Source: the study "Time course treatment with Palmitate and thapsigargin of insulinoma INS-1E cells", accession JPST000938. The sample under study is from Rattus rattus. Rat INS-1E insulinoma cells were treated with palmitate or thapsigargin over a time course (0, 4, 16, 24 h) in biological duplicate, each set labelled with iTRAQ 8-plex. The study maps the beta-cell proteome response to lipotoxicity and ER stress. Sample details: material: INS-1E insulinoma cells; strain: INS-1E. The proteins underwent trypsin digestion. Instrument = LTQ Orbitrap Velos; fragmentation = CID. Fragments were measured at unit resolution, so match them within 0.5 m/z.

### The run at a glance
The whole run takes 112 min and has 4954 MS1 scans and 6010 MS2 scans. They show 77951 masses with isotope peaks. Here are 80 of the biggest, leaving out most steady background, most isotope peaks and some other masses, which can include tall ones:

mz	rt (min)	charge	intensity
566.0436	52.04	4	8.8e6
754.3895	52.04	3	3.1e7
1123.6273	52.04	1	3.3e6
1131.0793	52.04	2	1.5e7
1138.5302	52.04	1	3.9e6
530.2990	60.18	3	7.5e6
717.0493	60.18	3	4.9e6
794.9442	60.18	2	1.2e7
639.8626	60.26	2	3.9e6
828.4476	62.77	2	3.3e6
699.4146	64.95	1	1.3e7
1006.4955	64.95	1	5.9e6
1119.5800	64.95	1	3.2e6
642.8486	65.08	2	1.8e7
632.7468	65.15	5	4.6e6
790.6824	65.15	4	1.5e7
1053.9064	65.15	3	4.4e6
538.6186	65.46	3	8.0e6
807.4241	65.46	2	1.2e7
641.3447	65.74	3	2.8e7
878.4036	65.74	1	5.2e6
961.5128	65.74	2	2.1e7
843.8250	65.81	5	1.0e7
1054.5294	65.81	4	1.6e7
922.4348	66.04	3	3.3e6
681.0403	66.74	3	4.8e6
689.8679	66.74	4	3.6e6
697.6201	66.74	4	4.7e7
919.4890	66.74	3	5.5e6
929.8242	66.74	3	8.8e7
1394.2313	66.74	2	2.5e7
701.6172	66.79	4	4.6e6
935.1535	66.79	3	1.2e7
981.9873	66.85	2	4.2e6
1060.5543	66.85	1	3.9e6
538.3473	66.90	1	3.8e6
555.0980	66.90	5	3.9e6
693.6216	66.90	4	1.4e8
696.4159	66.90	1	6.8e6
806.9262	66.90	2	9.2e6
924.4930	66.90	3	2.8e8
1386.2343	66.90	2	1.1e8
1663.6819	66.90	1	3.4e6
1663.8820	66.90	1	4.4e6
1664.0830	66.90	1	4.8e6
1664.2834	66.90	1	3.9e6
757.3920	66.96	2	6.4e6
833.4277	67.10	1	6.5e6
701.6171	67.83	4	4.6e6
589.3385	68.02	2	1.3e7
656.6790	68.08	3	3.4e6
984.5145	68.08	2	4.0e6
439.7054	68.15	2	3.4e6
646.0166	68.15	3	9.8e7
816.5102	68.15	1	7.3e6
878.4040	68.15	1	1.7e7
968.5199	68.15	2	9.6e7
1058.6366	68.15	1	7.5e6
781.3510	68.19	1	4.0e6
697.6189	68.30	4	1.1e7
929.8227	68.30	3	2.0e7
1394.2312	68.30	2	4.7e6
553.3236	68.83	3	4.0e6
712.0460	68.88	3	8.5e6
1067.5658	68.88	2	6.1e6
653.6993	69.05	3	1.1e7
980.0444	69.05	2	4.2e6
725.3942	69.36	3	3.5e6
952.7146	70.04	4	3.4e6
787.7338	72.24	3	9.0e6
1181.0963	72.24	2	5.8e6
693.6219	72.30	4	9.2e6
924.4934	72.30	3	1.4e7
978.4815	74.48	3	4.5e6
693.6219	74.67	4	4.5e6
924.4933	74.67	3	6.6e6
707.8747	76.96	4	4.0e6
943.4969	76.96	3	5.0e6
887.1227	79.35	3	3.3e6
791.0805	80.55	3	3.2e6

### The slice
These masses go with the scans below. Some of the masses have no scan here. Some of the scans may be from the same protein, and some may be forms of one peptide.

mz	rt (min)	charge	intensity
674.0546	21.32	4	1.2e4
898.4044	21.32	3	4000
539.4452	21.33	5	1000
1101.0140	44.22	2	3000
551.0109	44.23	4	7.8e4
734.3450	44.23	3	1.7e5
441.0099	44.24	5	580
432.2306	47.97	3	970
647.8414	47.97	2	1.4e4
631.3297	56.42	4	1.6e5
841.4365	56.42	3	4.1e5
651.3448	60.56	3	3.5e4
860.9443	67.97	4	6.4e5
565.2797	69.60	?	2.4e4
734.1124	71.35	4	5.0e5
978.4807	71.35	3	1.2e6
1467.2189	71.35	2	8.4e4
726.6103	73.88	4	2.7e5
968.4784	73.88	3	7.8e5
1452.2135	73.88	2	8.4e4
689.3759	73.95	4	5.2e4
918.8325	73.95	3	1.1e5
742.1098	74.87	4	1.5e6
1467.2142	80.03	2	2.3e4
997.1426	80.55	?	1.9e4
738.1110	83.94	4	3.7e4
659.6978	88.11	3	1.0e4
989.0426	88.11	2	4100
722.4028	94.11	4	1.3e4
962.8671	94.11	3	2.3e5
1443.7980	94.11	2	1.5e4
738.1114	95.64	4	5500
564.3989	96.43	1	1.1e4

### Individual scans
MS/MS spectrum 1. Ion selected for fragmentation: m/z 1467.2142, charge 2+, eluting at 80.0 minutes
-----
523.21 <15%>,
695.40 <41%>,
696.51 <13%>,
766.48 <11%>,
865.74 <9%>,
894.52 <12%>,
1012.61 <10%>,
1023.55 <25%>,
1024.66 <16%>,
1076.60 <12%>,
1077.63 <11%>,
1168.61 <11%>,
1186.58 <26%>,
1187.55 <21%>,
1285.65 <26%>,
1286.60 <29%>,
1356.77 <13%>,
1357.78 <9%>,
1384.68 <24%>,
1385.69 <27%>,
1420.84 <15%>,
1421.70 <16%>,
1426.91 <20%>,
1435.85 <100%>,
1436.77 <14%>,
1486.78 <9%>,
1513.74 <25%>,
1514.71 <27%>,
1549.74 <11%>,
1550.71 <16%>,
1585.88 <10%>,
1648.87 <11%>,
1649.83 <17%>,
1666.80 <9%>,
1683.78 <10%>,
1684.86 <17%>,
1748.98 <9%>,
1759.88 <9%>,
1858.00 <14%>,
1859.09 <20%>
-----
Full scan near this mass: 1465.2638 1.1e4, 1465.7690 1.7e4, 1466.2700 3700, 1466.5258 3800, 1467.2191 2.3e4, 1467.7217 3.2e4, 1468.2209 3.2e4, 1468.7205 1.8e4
Annotation:
1076.60 → y6
1420.84 → y10
1549.74 → y11
1384.68 → b10
1513.74 → b11
1858.00 → b15
766.48 → y11-18(2+)
1683.78 → b13-18
1421.70 → y10 isotope
1514.71 → b11 isotope
1859.09 → b15 isotope
Top candidate: (+304.21)-WGDAGAEYVMESTGVFTTM(+15.99)EK(+304.21), probability 55%

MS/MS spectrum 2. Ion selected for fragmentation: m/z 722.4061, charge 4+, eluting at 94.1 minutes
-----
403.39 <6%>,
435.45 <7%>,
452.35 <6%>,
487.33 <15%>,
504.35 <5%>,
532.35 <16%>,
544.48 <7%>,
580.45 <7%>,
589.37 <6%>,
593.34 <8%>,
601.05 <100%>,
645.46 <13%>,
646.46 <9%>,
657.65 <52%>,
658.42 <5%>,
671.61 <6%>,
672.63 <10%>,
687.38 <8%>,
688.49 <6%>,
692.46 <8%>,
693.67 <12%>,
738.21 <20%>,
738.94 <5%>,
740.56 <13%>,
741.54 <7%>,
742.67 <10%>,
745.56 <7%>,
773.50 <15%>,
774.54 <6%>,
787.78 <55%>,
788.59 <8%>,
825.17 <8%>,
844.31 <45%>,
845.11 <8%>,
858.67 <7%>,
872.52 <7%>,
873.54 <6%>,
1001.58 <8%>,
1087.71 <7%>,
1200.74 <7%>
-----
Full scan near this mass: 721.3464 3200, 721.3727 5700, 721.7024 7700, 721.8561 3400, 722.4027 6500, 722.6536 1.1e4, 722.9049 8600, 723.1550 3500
Annotation:
403.39 → y3
532.35 → y4
645.46 → y5
773.50 → y6
872.52 → y7
1001.58 → y8
738.21 → y13(2+)
787.78 → y14(2+)
844.31 → y15(2+)
745.56 → b4
858.67 → b5
487.33 → b6(2+)
1087.71 → b7
1200.74 → b8
601.05 → b8(2+)
657.65 → b9(2+)
742.67 → b11(2+)
693.67 → y12-18(2+)
504.35 → a2
774.54 → y6 isotope
Top candidate: (+304.21)-INNVIDNLIVAPGTFEVQIEEVR, probability 90%

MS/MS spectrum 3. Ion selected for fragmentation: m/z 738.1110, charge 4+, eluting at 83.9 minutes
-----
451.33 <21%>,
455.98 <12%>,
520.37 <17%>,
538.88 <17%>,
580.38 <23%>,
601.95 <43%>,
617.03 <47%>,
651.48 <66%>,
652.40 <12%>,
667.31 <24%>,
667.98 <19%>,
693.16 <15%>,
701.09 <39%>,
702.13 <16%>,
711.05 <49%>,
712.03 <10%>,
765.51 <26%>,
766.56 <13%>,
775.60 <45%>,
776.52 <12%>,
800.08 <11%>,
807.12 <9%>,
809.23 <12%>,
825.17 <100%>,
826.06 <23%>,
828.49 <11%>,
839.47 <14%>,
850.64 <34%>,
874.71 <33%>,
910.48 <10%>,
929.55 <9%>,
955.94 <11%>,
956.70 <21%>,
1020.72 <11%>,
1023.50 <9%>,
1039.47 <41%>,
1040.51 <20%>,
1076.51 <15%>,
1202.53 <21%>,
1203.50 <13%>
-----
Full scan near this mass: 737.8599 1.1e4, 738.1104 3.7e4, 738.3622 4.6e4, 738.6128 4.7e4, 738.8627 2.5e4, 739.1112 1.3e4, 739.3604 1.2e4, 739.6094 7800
Annotation:
451.33 → y1
580.38 → y2
828.49 → y4
929.55 → y5
1076.51 → y6
538.88 → y6(2+)
617.03 → y8(2+)
711.05 → y10(2+)
775.60 → y11(2+)
701.09 → b10(2+)
765.51 → b11(2+)
809.23 → b12(2+)
800.08 → b12-18(2+)
850.64 → b13-18(2+)
520.37 → a2
Top candidate: (+304.21)-WGDAGAEYVM(+15.99)ESTGVFTTM(+15.99)EK(+304.21), probability 85%

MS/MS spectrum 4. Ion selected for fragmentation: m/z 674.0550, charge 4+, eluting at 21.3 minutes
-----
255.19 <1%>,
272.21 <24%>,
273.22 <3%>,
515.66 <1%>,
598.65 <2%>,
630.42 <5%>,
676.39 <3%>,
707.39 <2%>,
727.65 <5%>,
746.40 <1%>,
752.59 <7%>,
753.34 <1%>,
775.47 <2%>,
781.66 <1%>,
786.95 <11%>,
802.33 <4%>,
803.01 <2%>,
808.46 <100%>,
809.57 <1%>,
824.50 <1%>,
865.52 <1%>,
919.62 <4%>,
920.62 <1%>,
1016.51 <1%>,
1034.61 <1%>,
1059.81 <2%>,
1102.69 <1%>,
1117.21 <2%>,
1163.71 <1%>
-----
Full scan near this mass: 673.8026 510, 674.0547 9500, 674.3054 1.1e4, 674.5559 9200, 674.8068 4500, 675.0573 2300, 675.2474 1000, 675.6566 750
Annotation:
272.21 → y2
630.42 → b10(2+)
752.59 → b12(2+)
808.46 → b19(3+)
Top candidate: (+42.01)-M(+15.99)DSESRHENDEDGSVK(+304.21)GADPR, probability 90%

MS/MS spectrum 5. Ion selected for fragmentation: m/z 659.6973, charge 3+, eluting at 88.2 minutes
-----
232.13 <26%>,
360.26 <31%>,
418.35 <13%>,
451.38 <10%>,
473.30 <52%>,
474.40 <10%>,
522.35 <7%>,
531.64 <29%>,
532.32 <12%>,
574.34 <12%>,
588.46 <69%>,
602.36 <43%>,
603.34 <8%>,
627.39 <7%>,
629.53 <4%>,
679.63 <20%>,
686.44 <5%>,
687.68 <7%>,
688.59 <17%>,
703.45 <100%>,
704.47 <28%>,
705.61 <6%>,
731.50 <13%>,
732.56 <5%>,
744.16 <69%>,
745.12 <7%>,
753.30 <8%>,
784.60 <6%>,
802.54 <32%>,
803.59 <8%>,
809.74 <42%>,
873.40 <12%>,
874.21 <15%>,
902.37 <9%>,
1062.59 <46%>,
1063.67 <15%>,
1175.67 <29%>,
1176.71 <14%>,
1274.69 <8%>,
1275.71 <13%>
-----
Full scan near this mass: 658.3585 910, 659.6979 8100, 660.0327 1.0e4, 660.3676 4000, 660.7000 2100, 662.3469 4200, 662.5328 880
Annotation:
232.13 → y2
360.26 → y3
473.30 → y4
602.36 → y5
703.45 → y6
802.54 → y7
418.35 → b1
731.50 → b4
1062.59 → b7
1175.67 → b8
588.46 → b8(2+)
1274.69 → b9
753.30 → b11(2+)
809.74 → b12(2+)
873.40 → b13(2+)
902.37 → b14(2+)
686.44 → y6-17
784.60 → y7-18
744.16 → b11-18(2+)
679.63 → b10-18(2+) or y12-18(2+)
688.59 → b10(2+) or y12(2+)
474.40 → y4 isotope
603.34 → y5 isotope
704.47 → y6 isotope
732.56 → b4 isotope
803.59 → y7 isotope
1063.67 → b7 isotope
1176.71 → b8 isotope
Top candidate: (+304.21)-LLAESEDLVTELQGR, probability 99%

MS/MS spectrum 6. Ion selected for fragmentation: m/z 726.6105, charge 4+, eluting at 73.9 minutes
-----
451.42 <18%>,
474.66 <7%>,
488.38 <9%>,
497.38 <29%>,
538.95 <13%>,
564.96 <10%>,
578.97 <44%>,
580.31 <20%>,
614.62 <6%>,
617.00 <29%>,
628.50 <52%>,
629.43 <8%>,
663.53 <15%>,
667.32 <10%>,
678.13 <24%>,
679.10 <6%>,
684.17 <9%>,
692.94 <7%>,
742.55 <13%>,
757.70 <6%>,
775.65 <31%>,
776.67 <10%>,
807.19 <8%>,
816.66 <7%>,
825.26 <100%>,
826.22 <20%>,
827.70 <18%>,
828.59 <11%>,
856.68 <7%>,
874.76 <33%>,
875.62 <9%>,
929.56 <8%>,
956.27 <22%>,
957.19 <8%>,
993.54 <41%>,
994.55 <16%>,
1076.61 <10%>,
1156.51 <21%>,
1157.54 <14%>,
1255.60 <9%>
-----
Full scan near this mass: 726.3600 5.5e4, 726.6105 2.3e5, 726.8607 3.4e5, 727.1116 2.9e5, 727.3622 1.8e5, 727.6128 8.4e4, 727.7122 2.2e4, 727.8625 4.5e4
Annotation:
451.42 → y1
580.31 → y2
929.56 → y5
1076.61 → y6
538.95 → y6(2+)
617.00 → y8(2+)
667.32 → y9(2+)
775.65 → y11(2+)
678.13 → b10(2+)
742.55 → b11(2+)
827.70 → b13-18(2+)
Top candidate: (+304.21)-RGDAGAEYVMESTGVFTTM(+15.99)EK(+304.21), probability 90%

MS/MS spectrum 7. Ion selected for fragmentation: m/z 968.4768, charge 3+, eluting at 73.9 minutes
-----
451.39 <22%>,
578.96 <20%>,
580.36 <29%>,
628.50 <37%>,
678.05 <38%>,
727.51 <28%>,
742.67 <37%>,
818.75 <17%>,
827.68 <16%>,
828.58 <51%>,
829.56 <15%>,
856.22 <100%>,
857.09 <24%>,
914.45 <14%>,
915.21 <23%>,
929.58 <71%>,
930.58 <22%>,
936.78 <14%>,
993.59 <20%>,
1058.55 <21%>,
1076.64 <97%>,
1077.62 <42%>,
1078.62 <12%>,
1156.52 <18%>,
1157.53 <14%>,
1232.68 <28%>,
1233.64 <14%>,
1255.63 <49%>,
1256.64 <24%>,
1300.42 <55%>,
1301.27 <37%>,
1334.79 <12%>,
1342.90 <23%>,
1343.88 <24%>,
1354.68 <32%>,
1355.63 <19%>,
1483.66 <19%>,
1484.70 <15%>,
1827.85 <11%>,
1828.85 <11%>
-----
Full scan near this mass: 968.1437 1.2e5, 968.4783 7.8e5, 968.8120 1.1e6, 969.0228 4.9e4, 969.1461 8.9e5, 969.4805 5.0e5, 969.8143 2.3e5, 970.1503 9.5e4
Same neutral mass as scan 6, in a different charge state and at about the same time. The peaks in common include scan 6's b10(2+), b11(2+), y1, y2, y5 and y6.
Annotation:
451.39 → y1
580.36 → y2
727.51 → y3
828.58 → y4
929.58 → y5
1076.64 → y6
1232.68 → y8
1354.68 → b10
678.05 → b10(2+)
1483.66 → b11
742.67 → b11(2+)
1827.85 → b15
914.45 → b15(2+)
1058.55 → y6-18
827.68 → b13-18(2+)
856.22 → b14-18(2+)
829.56 → y4 isotope
930.58 → y5 isotope
1077.62 → y6 isotope
1233.64 → y8 isotope
1355.63 → b10 isotope
1484.70 → b11 isotope
1828.85 → b15 isotope
Top candidate: (+304.21)-RGDAGAEYVMESTGVFTTM(+15.99)EK(+304.21), probability 90%

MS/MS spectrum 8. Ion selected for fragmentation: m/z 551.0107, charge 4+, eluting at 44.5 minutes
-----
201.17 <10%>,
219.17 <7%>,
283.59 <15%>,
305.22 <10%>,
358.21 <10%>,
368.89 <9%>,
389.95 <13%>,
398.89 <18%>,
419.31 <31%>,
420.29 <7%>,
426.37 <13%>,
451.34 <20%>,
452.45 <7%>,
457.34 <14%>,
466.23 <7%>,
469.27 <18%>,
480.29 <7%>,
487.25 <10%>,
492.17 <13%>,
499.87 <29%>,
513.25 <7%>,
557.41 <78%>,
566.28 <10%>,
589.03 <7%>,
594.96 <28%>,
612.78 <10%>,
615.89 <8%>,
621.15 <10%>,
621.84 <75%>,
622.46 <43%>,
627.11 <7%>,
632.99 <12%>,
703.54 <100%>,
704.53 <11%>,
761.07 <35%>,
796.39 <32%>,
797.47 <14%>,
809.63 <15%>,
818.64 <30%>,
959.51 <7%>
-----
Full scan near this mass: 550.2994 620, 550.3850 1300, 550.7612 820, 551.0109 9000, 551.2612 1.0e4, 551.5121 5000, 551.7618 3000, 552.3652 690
Annotation:
368.89 → y3(2+)
426.37 → y4(2+)
499.87 → y5(2+)
557.41 → y6(2+)
621.84 → y7(2+)
703.54 → y8(2+)
469.27 → y8(3+)
761.07 → y9(2+)
818.64 → y10(2+)
594.96 → y11(3+)
419.31 → b1
566.28 → b2
796.39 → b4
398.89 → b4(2+)
959.51 → b5
480.29 → b5(2+)
612.78 → y7-18(2+)
420.29 → b1 isotope
797.47 → b4 isotope
Top candidate: (+304.21)-NM(+15.99)DDYEDFDEK(+304.21)R, probability 99%

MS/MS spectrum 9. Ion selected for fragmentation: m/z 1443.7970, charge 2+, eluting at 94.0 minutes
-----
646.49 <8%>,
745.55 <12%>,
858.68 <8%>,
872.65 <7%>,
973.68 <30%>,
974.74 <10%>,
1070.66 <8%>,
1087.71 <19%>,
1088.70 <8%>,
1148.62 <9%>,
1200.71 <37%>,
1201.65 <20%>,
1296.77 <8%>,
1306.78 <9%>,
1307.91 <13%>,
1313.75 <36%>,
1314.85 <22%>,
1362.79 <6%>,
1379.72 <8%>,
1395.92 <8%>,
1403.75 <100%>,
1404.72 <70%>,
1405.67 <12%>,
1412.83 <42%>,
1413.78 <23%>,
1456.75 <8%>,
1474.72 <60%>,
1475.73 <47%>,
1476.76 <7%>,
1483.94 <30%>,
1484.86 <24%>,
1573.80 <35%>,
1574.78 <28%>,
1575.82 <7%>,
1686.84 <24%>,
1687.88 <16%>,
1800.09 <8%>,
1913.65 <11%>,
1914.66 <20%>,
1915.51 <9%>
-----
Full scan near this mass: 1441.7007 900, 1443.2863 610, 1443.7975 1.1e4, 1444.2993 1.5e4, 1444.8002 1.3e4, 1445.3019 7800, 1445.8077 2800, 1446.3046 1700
Same neutral mass as scan 2, in a different charge state and at about the same time. The peaks in common include scan 2's b4, b5, b7, b8 and y7.
Annotation:
872.65 → y7
1148.62 → y9
1306.78 → y11
1403.75 → y12
1474.72 → y13
1573.80 → y14
1686.84 → y15
1800.09 → y16
646.49 → b3
745.55 → b4
858.68 → b5
973.68 → b6
1087.71 → b7
1200.71 → b8
1313.75 → b9
1412.83 → b10
1483.94 → b11
1456.75 → y13-18
1070.66 → b7-17
1296.77 → b9-17
1395.92 → b10-17
974.74 → b6 isotope
1088.70 → b7 isotope
1201.65 → b8 isotope
1314.85 → b9 isotope
1404.72 → y12 isotope
1413.78 → b10 isotope
1475.73 → y13 isotope
1484.86 → b11 isotope
1574.78 → y14 isotope
1687.88 → y15 isotope
Top candidate: (+304.21)-INNVIDNLIVAPGTFEVQIEEVR, probability 99%

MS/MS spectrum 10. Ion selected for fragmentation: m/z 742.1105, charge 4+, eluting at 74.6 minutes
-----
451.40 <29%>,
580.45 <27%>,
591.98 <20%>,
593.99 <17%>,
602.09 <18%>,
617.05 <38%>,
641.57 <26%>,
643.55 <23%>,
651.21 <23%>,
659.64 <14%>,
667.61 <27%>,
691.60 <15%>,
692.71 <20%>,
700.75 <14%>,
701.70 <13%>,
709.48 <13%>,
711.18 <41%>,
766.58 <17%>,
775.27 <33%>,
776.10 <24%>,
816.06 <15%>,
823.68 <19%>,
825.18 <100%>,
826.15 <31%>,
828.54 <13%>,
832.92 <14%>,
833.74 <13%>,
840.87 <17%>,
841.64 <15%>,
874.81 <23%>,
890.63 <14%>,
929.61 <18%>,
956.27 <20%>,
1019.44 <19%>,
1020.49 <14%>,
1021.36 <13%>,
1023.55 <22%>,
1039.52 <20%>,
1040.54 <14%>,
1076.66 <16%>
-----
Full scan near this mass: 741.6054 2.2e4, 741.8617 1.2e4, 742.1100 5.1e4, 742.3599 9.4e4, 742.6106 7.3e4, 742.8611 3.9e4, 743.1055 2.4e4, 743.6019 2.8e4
Compared with scan 3, this peptide measures about 16.00 Da heavier. Recurring here: that scan's y1, y4, y5, y6, y8(2+), y10(2+) and y11(2+).
Annotation:
451.40 → y1
828.54 → y4
929.61 → y5
1076.66 → y6
617.05 → y8(2+)
667.61 → y9(2+)
711.18 → y10(2+)
775.27 → y11(2+)
890.63 → y13(2+)
1023.55 → b7
580.45 → y2 or b2
766.58 → b4 or y11-18(2+)
Top candidate: (+304.21)-W(+31.99)GDAGAEYVMESTGVFTTM(+15.99)EK(+304.21), probability 75% / (+304.21)-W(+31.99)GDAGAEYVM(+15.99)ESTGVFTTMEK(+304.21), probability 5%

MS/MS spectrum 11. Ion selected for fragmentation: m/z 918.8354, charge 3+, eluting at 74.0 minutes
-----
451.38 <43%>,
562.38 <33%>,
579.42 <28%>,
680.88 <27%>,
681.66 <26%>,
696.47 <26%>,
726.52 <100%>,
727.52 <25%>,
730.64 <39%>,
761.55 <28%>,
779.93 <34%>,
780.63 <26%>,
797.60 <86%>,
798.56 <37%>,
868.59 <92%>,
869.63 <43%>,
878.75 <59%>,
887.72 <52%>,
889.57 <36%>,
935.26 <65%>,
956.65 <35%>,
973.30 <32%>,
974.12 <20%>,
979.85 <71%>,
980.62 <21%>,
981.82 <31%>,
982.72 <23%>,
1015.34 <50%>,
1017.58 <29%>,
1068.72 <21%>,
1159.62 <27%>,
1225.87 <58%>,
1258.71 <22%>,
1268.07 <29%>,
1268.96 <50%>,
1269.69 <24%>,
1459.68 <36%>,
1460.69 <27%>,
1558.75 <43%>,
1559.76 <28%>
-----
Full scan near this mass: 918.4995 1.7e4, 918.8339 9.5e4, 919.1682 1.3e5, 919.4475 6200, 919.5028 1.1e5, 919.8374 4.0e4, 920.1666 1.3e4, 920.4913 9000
Annotation:
451.38 → y1
579.42 → y2
726.52 → y3
797.60 → y4
868.59 → y5
981.82 → y6
1068.72 → y7
761.55 → b4
889.57 → b5
1017.58 → b6
680.88 → b9(2+)
1459.68 → b10
730.64 → b10(2+)
1558.75 → b11
779.93 → b11(2+)
887.72 → b13(2+)
979.85 → b15(2+)
1015.34 → b16(2+)
562.38 → y2-17
878.75 → b13-18(2+)
935.26 → b14-18(2+)
727.52 → y3 isotope
798.56 → y4 isotope
982.72 → y6 isotope
1460.69 → b10 isotope
1559.76 → b11 isotope
Top candidate: (+304.21)-VEDIQQNNDVVQSLAAFQK(+304.21), probability 99%

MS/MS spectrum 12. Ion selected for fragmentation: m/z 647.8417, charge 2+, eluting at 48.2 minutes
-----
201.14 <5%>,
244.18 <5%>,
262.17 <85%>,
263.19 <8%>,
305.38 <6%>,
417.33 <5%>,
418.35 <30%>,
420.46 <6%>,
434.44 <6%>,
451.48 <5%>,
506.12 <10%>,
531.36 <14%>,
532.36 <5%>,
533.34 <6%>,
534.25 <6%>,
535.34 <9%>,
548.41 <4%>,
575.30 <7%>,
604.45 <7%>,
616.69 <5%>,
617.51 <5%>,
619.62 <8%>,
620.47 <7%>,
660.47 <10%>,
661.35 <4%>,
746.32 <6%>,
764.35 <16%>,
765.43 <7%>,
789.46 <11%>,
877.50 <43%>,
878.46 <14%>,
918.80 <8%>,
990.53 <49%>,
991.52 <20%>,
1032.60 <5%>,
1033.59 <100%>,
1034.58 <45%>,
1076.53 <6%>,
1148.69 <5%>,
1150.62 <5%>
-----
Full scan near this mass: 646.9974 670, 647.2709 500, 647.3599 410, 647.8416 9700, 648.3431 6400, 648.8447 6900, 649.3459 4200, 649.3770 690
Annotation:
262.17 → y2
506.12 → y4
764.35 → y6
877.50 → y7
418.35 → b1
531.36 → b2
660.47 → b3
789.46 → b4
1033.59 → b6
244.18 → y2-18
746.32 → y6-18
532.36 → b2 isotope
661.35 → b3 isotope
765.43 → y6 isotope
878.46 → y7 isotope
1034.58 → b6 isotope
Top candidate: (+304.21)-LLEEEDSR, probability 99%

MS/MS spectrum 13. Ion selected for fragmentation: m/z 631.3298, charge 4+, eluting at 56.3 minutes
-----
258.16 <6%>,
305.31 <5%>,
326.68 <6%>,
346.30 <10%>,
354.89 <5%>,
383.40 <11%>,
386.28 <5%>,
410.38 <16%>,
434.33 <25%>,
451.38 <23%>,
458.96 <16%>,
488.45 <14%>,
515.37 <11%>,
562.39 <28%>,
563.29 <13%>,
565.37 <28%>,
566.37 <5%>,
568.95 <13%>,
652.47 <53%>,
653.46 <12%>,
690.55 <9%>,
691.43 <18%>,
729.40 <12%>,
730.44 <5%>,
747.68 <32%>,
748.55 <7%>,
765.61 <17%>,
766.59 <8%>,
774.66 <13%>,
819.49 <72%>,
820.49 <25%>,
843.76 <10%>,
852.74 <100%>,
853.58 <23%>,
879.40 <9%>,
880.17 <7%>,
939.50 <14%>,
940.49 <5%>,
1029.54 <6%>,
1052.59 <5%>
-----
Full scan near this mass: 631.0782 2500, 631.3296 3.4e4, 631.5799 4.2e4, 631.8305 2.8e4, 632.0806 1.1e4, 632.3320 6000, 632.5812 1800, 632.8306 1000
Annotation:
451.38 → y1
565.37 → y2
652.47 → y3
326.68 → y3(2+)
383.40 → y4(2+)
488.45 → y6(2+)
690.55 → y9(2+)
747.68 → y10(2+)
852.74 → y12(2+)
434.33 → b1
562.39 → b2
691.43 → b3
346.30 → b3(2+)
819.49 → b4
410.38 → b4(2+)
458.96 → b5(2+)
1029.54 → b6
515.37 → b6(2+)
774.66 → b10(2+)
879.40 → b12(2+)
843.76 → y12-18(2+)
765.61 → y4 or b10-18(2+)
563.29 → b2 isotope
566.37 → y2 isotope
653.46 → y3 isotope
820.49 → b4 isotope
Top candidate: (+304.21)-EQEQPLNC(+57.02)DEPILSNK(+304.21), probability 99%

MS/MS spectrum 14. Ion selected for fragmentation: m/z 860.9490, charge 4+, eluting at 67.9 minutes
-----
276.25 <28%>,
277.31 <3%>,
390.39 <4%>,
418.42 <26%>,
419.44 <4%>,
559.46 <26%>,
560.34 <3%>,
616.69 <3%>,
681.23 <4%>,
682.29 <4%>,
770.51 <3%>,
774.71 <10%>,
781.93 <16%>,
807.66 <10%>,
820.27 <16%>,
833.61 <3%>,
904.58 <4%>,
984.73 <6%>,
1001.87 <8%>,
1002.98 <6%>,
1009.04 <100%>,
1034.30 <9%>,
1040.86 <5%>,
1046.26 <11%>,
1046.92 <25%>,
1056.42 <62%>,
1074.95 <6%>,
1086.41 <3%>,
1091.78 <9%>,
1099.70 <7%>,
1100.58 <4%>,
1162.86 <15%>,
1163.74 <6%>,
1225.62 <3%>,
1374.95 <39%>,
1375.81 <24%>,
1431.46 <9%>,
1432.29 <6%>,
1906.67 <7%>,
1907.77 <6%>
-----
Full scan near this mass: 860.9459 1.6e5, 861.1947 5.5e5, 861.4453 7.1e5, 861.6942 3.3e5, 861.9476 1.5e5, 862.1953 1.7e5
Annotation:
276.25 → y2
904.58 → y8
559.46 → y10(2+)
774.71 → y14(2+)
1001.87 → y18(2+)
418.42 → b1
984.73 → b6
1040.86 → b16(2+)
390.39 → a1
1162.86 → b18(2+) or y21-18(2+)
419.44 → b1 isotope
Top candidate: (+304.21)-LPLQLDDAIRPEVEGEEDGRATVNQDTR, probability 90%

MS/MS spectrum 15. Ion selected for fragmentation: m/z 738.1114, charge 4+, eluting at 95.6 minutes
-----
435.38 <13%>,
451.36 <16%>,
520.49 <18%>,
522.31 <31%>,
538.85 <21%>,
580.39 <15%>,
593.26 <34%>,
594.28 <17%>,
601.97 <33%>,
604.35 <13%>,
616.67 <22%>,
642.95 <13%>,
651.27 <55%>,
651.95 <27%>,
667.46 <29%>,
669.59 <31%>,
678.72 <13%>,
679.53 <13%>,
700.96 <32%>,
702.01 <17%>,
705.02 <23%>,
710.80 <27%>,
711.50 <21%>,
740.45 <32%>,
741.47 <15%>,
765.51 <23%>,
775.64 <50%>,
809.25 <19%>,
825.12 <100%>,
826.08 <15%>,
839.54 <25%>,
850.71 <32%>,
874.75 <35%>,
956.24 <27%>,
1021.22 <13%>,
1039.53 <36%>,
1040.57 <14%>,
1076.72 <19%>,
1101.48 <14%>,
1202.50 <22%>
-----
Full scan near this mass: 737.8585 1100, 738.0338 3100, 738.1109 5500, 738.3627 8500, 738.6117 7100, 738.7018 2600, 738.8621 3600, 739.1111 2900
The same precursor as scan 3, but 12 min later. The peaks in common include scan 3's b11(2+), b12(2+), y1, y2, y6, y6(2+), y10(2+) and y11(2+).
Annotation:
451.36 → y1
580.39 → y2
1076.72 → y6
538.85 → y6(2+)
667.46 → y9(2+)
710.80 → y10(2+)
775.64 → y11(2+)
700.96 → b10(2+)
765.51 → b11(2+)
809.25 → b12(2+)
850.71 → b13-18(2+)
Top candidate: (+304.21)-WGDAGAEYVM(+15.99)ESTGVFTTM(+15.99)EK(+304.21), probability 65%

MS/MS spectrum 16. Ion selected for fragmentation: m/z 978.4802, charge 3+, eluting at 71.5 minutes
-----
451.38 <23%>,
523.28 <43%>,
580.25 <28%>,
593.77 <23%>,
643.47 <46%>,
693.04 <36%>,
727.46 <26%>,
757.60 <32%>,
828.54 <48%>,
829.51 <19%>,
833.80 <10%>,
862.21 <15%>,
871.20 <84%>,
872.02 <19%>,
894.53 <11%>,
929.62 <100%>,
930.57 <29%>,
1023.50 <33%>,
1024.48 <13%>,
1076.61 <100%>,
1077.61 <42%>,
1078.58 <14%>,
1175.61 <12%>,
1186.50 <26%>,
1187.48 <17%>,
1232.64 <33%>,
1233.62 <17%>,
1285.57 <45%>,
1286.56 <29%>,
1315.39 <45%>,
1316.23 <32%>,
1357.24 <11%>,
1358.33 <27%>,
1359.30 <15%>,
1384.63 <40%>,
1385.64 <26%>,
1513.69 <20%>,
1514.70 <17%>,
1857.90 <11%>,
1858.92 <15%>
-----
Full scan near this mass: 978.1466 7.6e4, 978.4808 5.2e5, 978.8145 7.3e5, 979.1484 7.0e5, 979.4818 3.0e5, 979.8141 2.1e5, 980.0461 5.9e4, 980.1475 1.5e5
Relative to scan 3, this peptide measures about 16.00 Da lighter. Recurring here: that scan's y1, y4 and y6. Shifted by that mass, divided by the ion's charge: that scan's b10(2+) to 693.04, b11(2+) to 757.60.
Annotation:
451.38 → y1
727.46 → y3
828.54 → y4
1076.61 → y6
1175.61 → y7
1232.64 → y8
1384.63 → b10
693.04 → b10(2+)
1513.69 → b11
757.60 → b11(2+)
1857.90 → b15
871.20 → b14-18(2+)
929.62 → y5 or b15(2+)
829.51 → y4 isotope
1077.61 → y6 isotope
1233.62 → y8 isotope
1385.64 → b10 isotope
1514.70 → b11 isotope
1858.92 → b15 isotope
Top candidate: (+304.21)-WGDAGAEYVMESTGVFTTM(+15.99)EK(+304.21), probability 90%

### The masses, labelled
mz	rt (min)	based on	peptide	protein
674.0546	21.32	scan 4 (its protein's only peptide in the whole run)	(+42.01)-M(+15.99)DSESRHENDEDGSVK(+304.21)GADPR	Zfp407 (rests on one peptide)
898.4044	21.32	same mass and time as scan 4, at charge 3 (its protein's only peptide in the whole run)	(+42.01)-M(+15.99)DSESRHENDEDGSVK(+304.21)GADPR	Zfp407 (rests on one peptide)
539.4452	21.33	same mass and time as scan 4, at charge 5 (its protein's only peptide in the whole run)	(+42.01)-M(+15.99)DSESRHENDEDGSVK(+304.21)GADPR	Zfp407 (rests on one peptide)
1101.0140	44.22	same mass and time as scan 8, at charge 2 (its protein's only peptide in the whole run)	(+304.21)-NM(+15.99)DDYEDFDEK(+304.21)R	Lmbrd2 (rests on one peptide)
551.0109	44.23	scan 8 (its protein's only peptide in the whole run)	(+304.21)-NM(+15.99)DDYEDFDEK(+304.21)R	Lmbrd2 (rests on one peptide)
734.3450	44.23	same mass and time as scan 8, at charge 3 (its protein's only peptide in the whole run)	(+304.21)-NM(+15.99)DDYEDFDEK(+304.21)R	Lmbrd2 (rests on one peptide)
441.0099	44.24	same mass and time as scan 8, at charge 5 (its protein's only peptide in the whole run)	(+304.21)-NM(+15.99)DDYEDFDEK(+304.21)R	Lmbrd2 (rests on one peptide)
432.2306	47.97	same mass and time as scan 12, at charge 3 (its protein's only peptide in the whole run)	(+304.21)-LLEEEDSR	Ccdc124 (rests on one peptide)
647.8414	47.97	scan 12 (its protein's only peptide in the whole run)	(+304.21)-LLEEEDSR	Ccdc124 (rests on one peptide)
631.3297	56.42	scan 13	(+304.21)-EQEQPLNC(+57.02)DEPILSNK(+304.21)	Pebp1
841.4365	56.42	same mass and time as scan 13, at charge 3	(+304.21)-EQEQPLNC(+57.02)DEPILSNK(+304.21)	Pebp1
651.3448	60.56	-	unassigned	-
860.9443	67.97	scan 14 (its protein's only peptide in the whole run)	(+304.21)-LPLQLDDAIRPEVEGEEDGRATVNQDTR	Dars1 (rests on one peptide)
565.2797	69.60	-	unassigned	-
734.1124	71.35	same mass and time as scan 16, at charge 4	(+304.21)-WGDAGAEYVMESTGVFTTM(+15.99)EK(+304.21)	a variant or close relative of Gapdh
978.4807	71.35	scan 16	(+304.21)-WGDAGAEYVMESTGVFTTM(+15.99)EK(+304.21)	a variant or close relative of Gapdh
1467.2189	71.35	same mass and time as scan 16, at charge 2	(+304.21)-WGDAGAEYVMESTGVFTTM(+15.99)EK(+304.21)	a variant or close relative of Gapdh
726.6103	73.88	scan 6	(+304.21)-RGDAGAEYVMESTGVFTTM(+15.99)EK(+304.21)	a variant or close relative of Gapdh
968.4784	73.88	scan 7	(+304.21)-RGDAGAEYVMESTGVFTTM(+15.99)EK(+304.21)	a variant or close relative of Gapdh
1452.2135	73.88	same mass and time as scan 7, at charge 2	(+304.21)-RGDAGAEYVMESTGVFTTM(+15.99)EK(+304.21)	a variant or close relative of Gapdh
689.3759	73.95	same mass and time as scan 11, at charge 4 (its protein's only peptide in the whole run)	(+304.21)-VEDIQQNNDVVQSLAAFQK(+304.21)	Bfar (rests on one peptide)
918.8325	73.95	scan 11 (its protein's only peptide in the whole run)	(+304.21)-VEDIQQNNDVVQSLAAFQK(+304.21)	Bfar (rests on one peptide)
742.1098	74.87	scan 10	(+304.21)-W(+31.99)GDAGAEYVMESTGVFTTM(+15.99)EK(+304.21) (uncertain)	a variant or close relative of Gapdh, if the peptide is right
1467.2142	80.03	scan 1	(+304.21)-WGDAGAEYVMESTGVFTTM(+15.99)EK(+304.21) (uncertain)	a variant or close relative of Gapdh, if the peptide is right
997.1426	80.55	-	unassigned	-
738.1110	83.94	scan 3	(+304.21)-WGDAGAEYVM(+15.99)ESTGVFTTM(+15.99)EK(+304.21)	a variant or close relative of Gapdh
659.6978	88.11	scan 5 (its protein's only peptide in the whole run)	(+304.21)-LLAESEDLVTELQGR	Sirt7 (rests on one peptide)
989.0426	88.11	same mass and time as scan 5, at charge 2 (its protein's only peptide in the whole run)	(+304.21)-LLAESEDLVTELQGR	Sirt7 (rests on one peptide)
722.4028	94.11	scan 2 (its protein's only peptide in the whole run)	(+304.21)-INNVIDNLIVAPGTFEVQIEEVR	RCG62739, isoform CRA_b (A6J6M3) (rests on one peptide)
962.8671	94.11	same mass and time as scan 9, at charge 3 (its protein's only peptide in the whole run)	(+304.21)-INNVIDNLIVAPGTFEVQIEEVR	RCG62739, isoform CRA_b (A6J6M3) (rests on one peptide)
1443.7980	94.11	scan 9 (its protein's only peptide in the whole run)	(+304.21)-INNVIDNLIVAPGTFEVQIEEVR	RCG62739, isoform CRA_b (A6J6M3) (rests on one peptide)
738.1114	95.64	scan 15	(+304.21)-WGDAGAEYVM(+15.99)ESTGVFTTM(+15.99)EK(+304.21) (uncertain)	a variant or close relative of Gapdh, if the peptide is right
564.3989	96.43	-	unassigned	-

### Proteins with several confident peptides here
- Scans 3, 6, 7 and 16: 2 peptides of Glyceraldehyde-3-phosphate dehydrogenase (Gapdh, P04797, Rattus norvegicus) or of its close relatives. Scans 1, 10 and 15 may belong here too.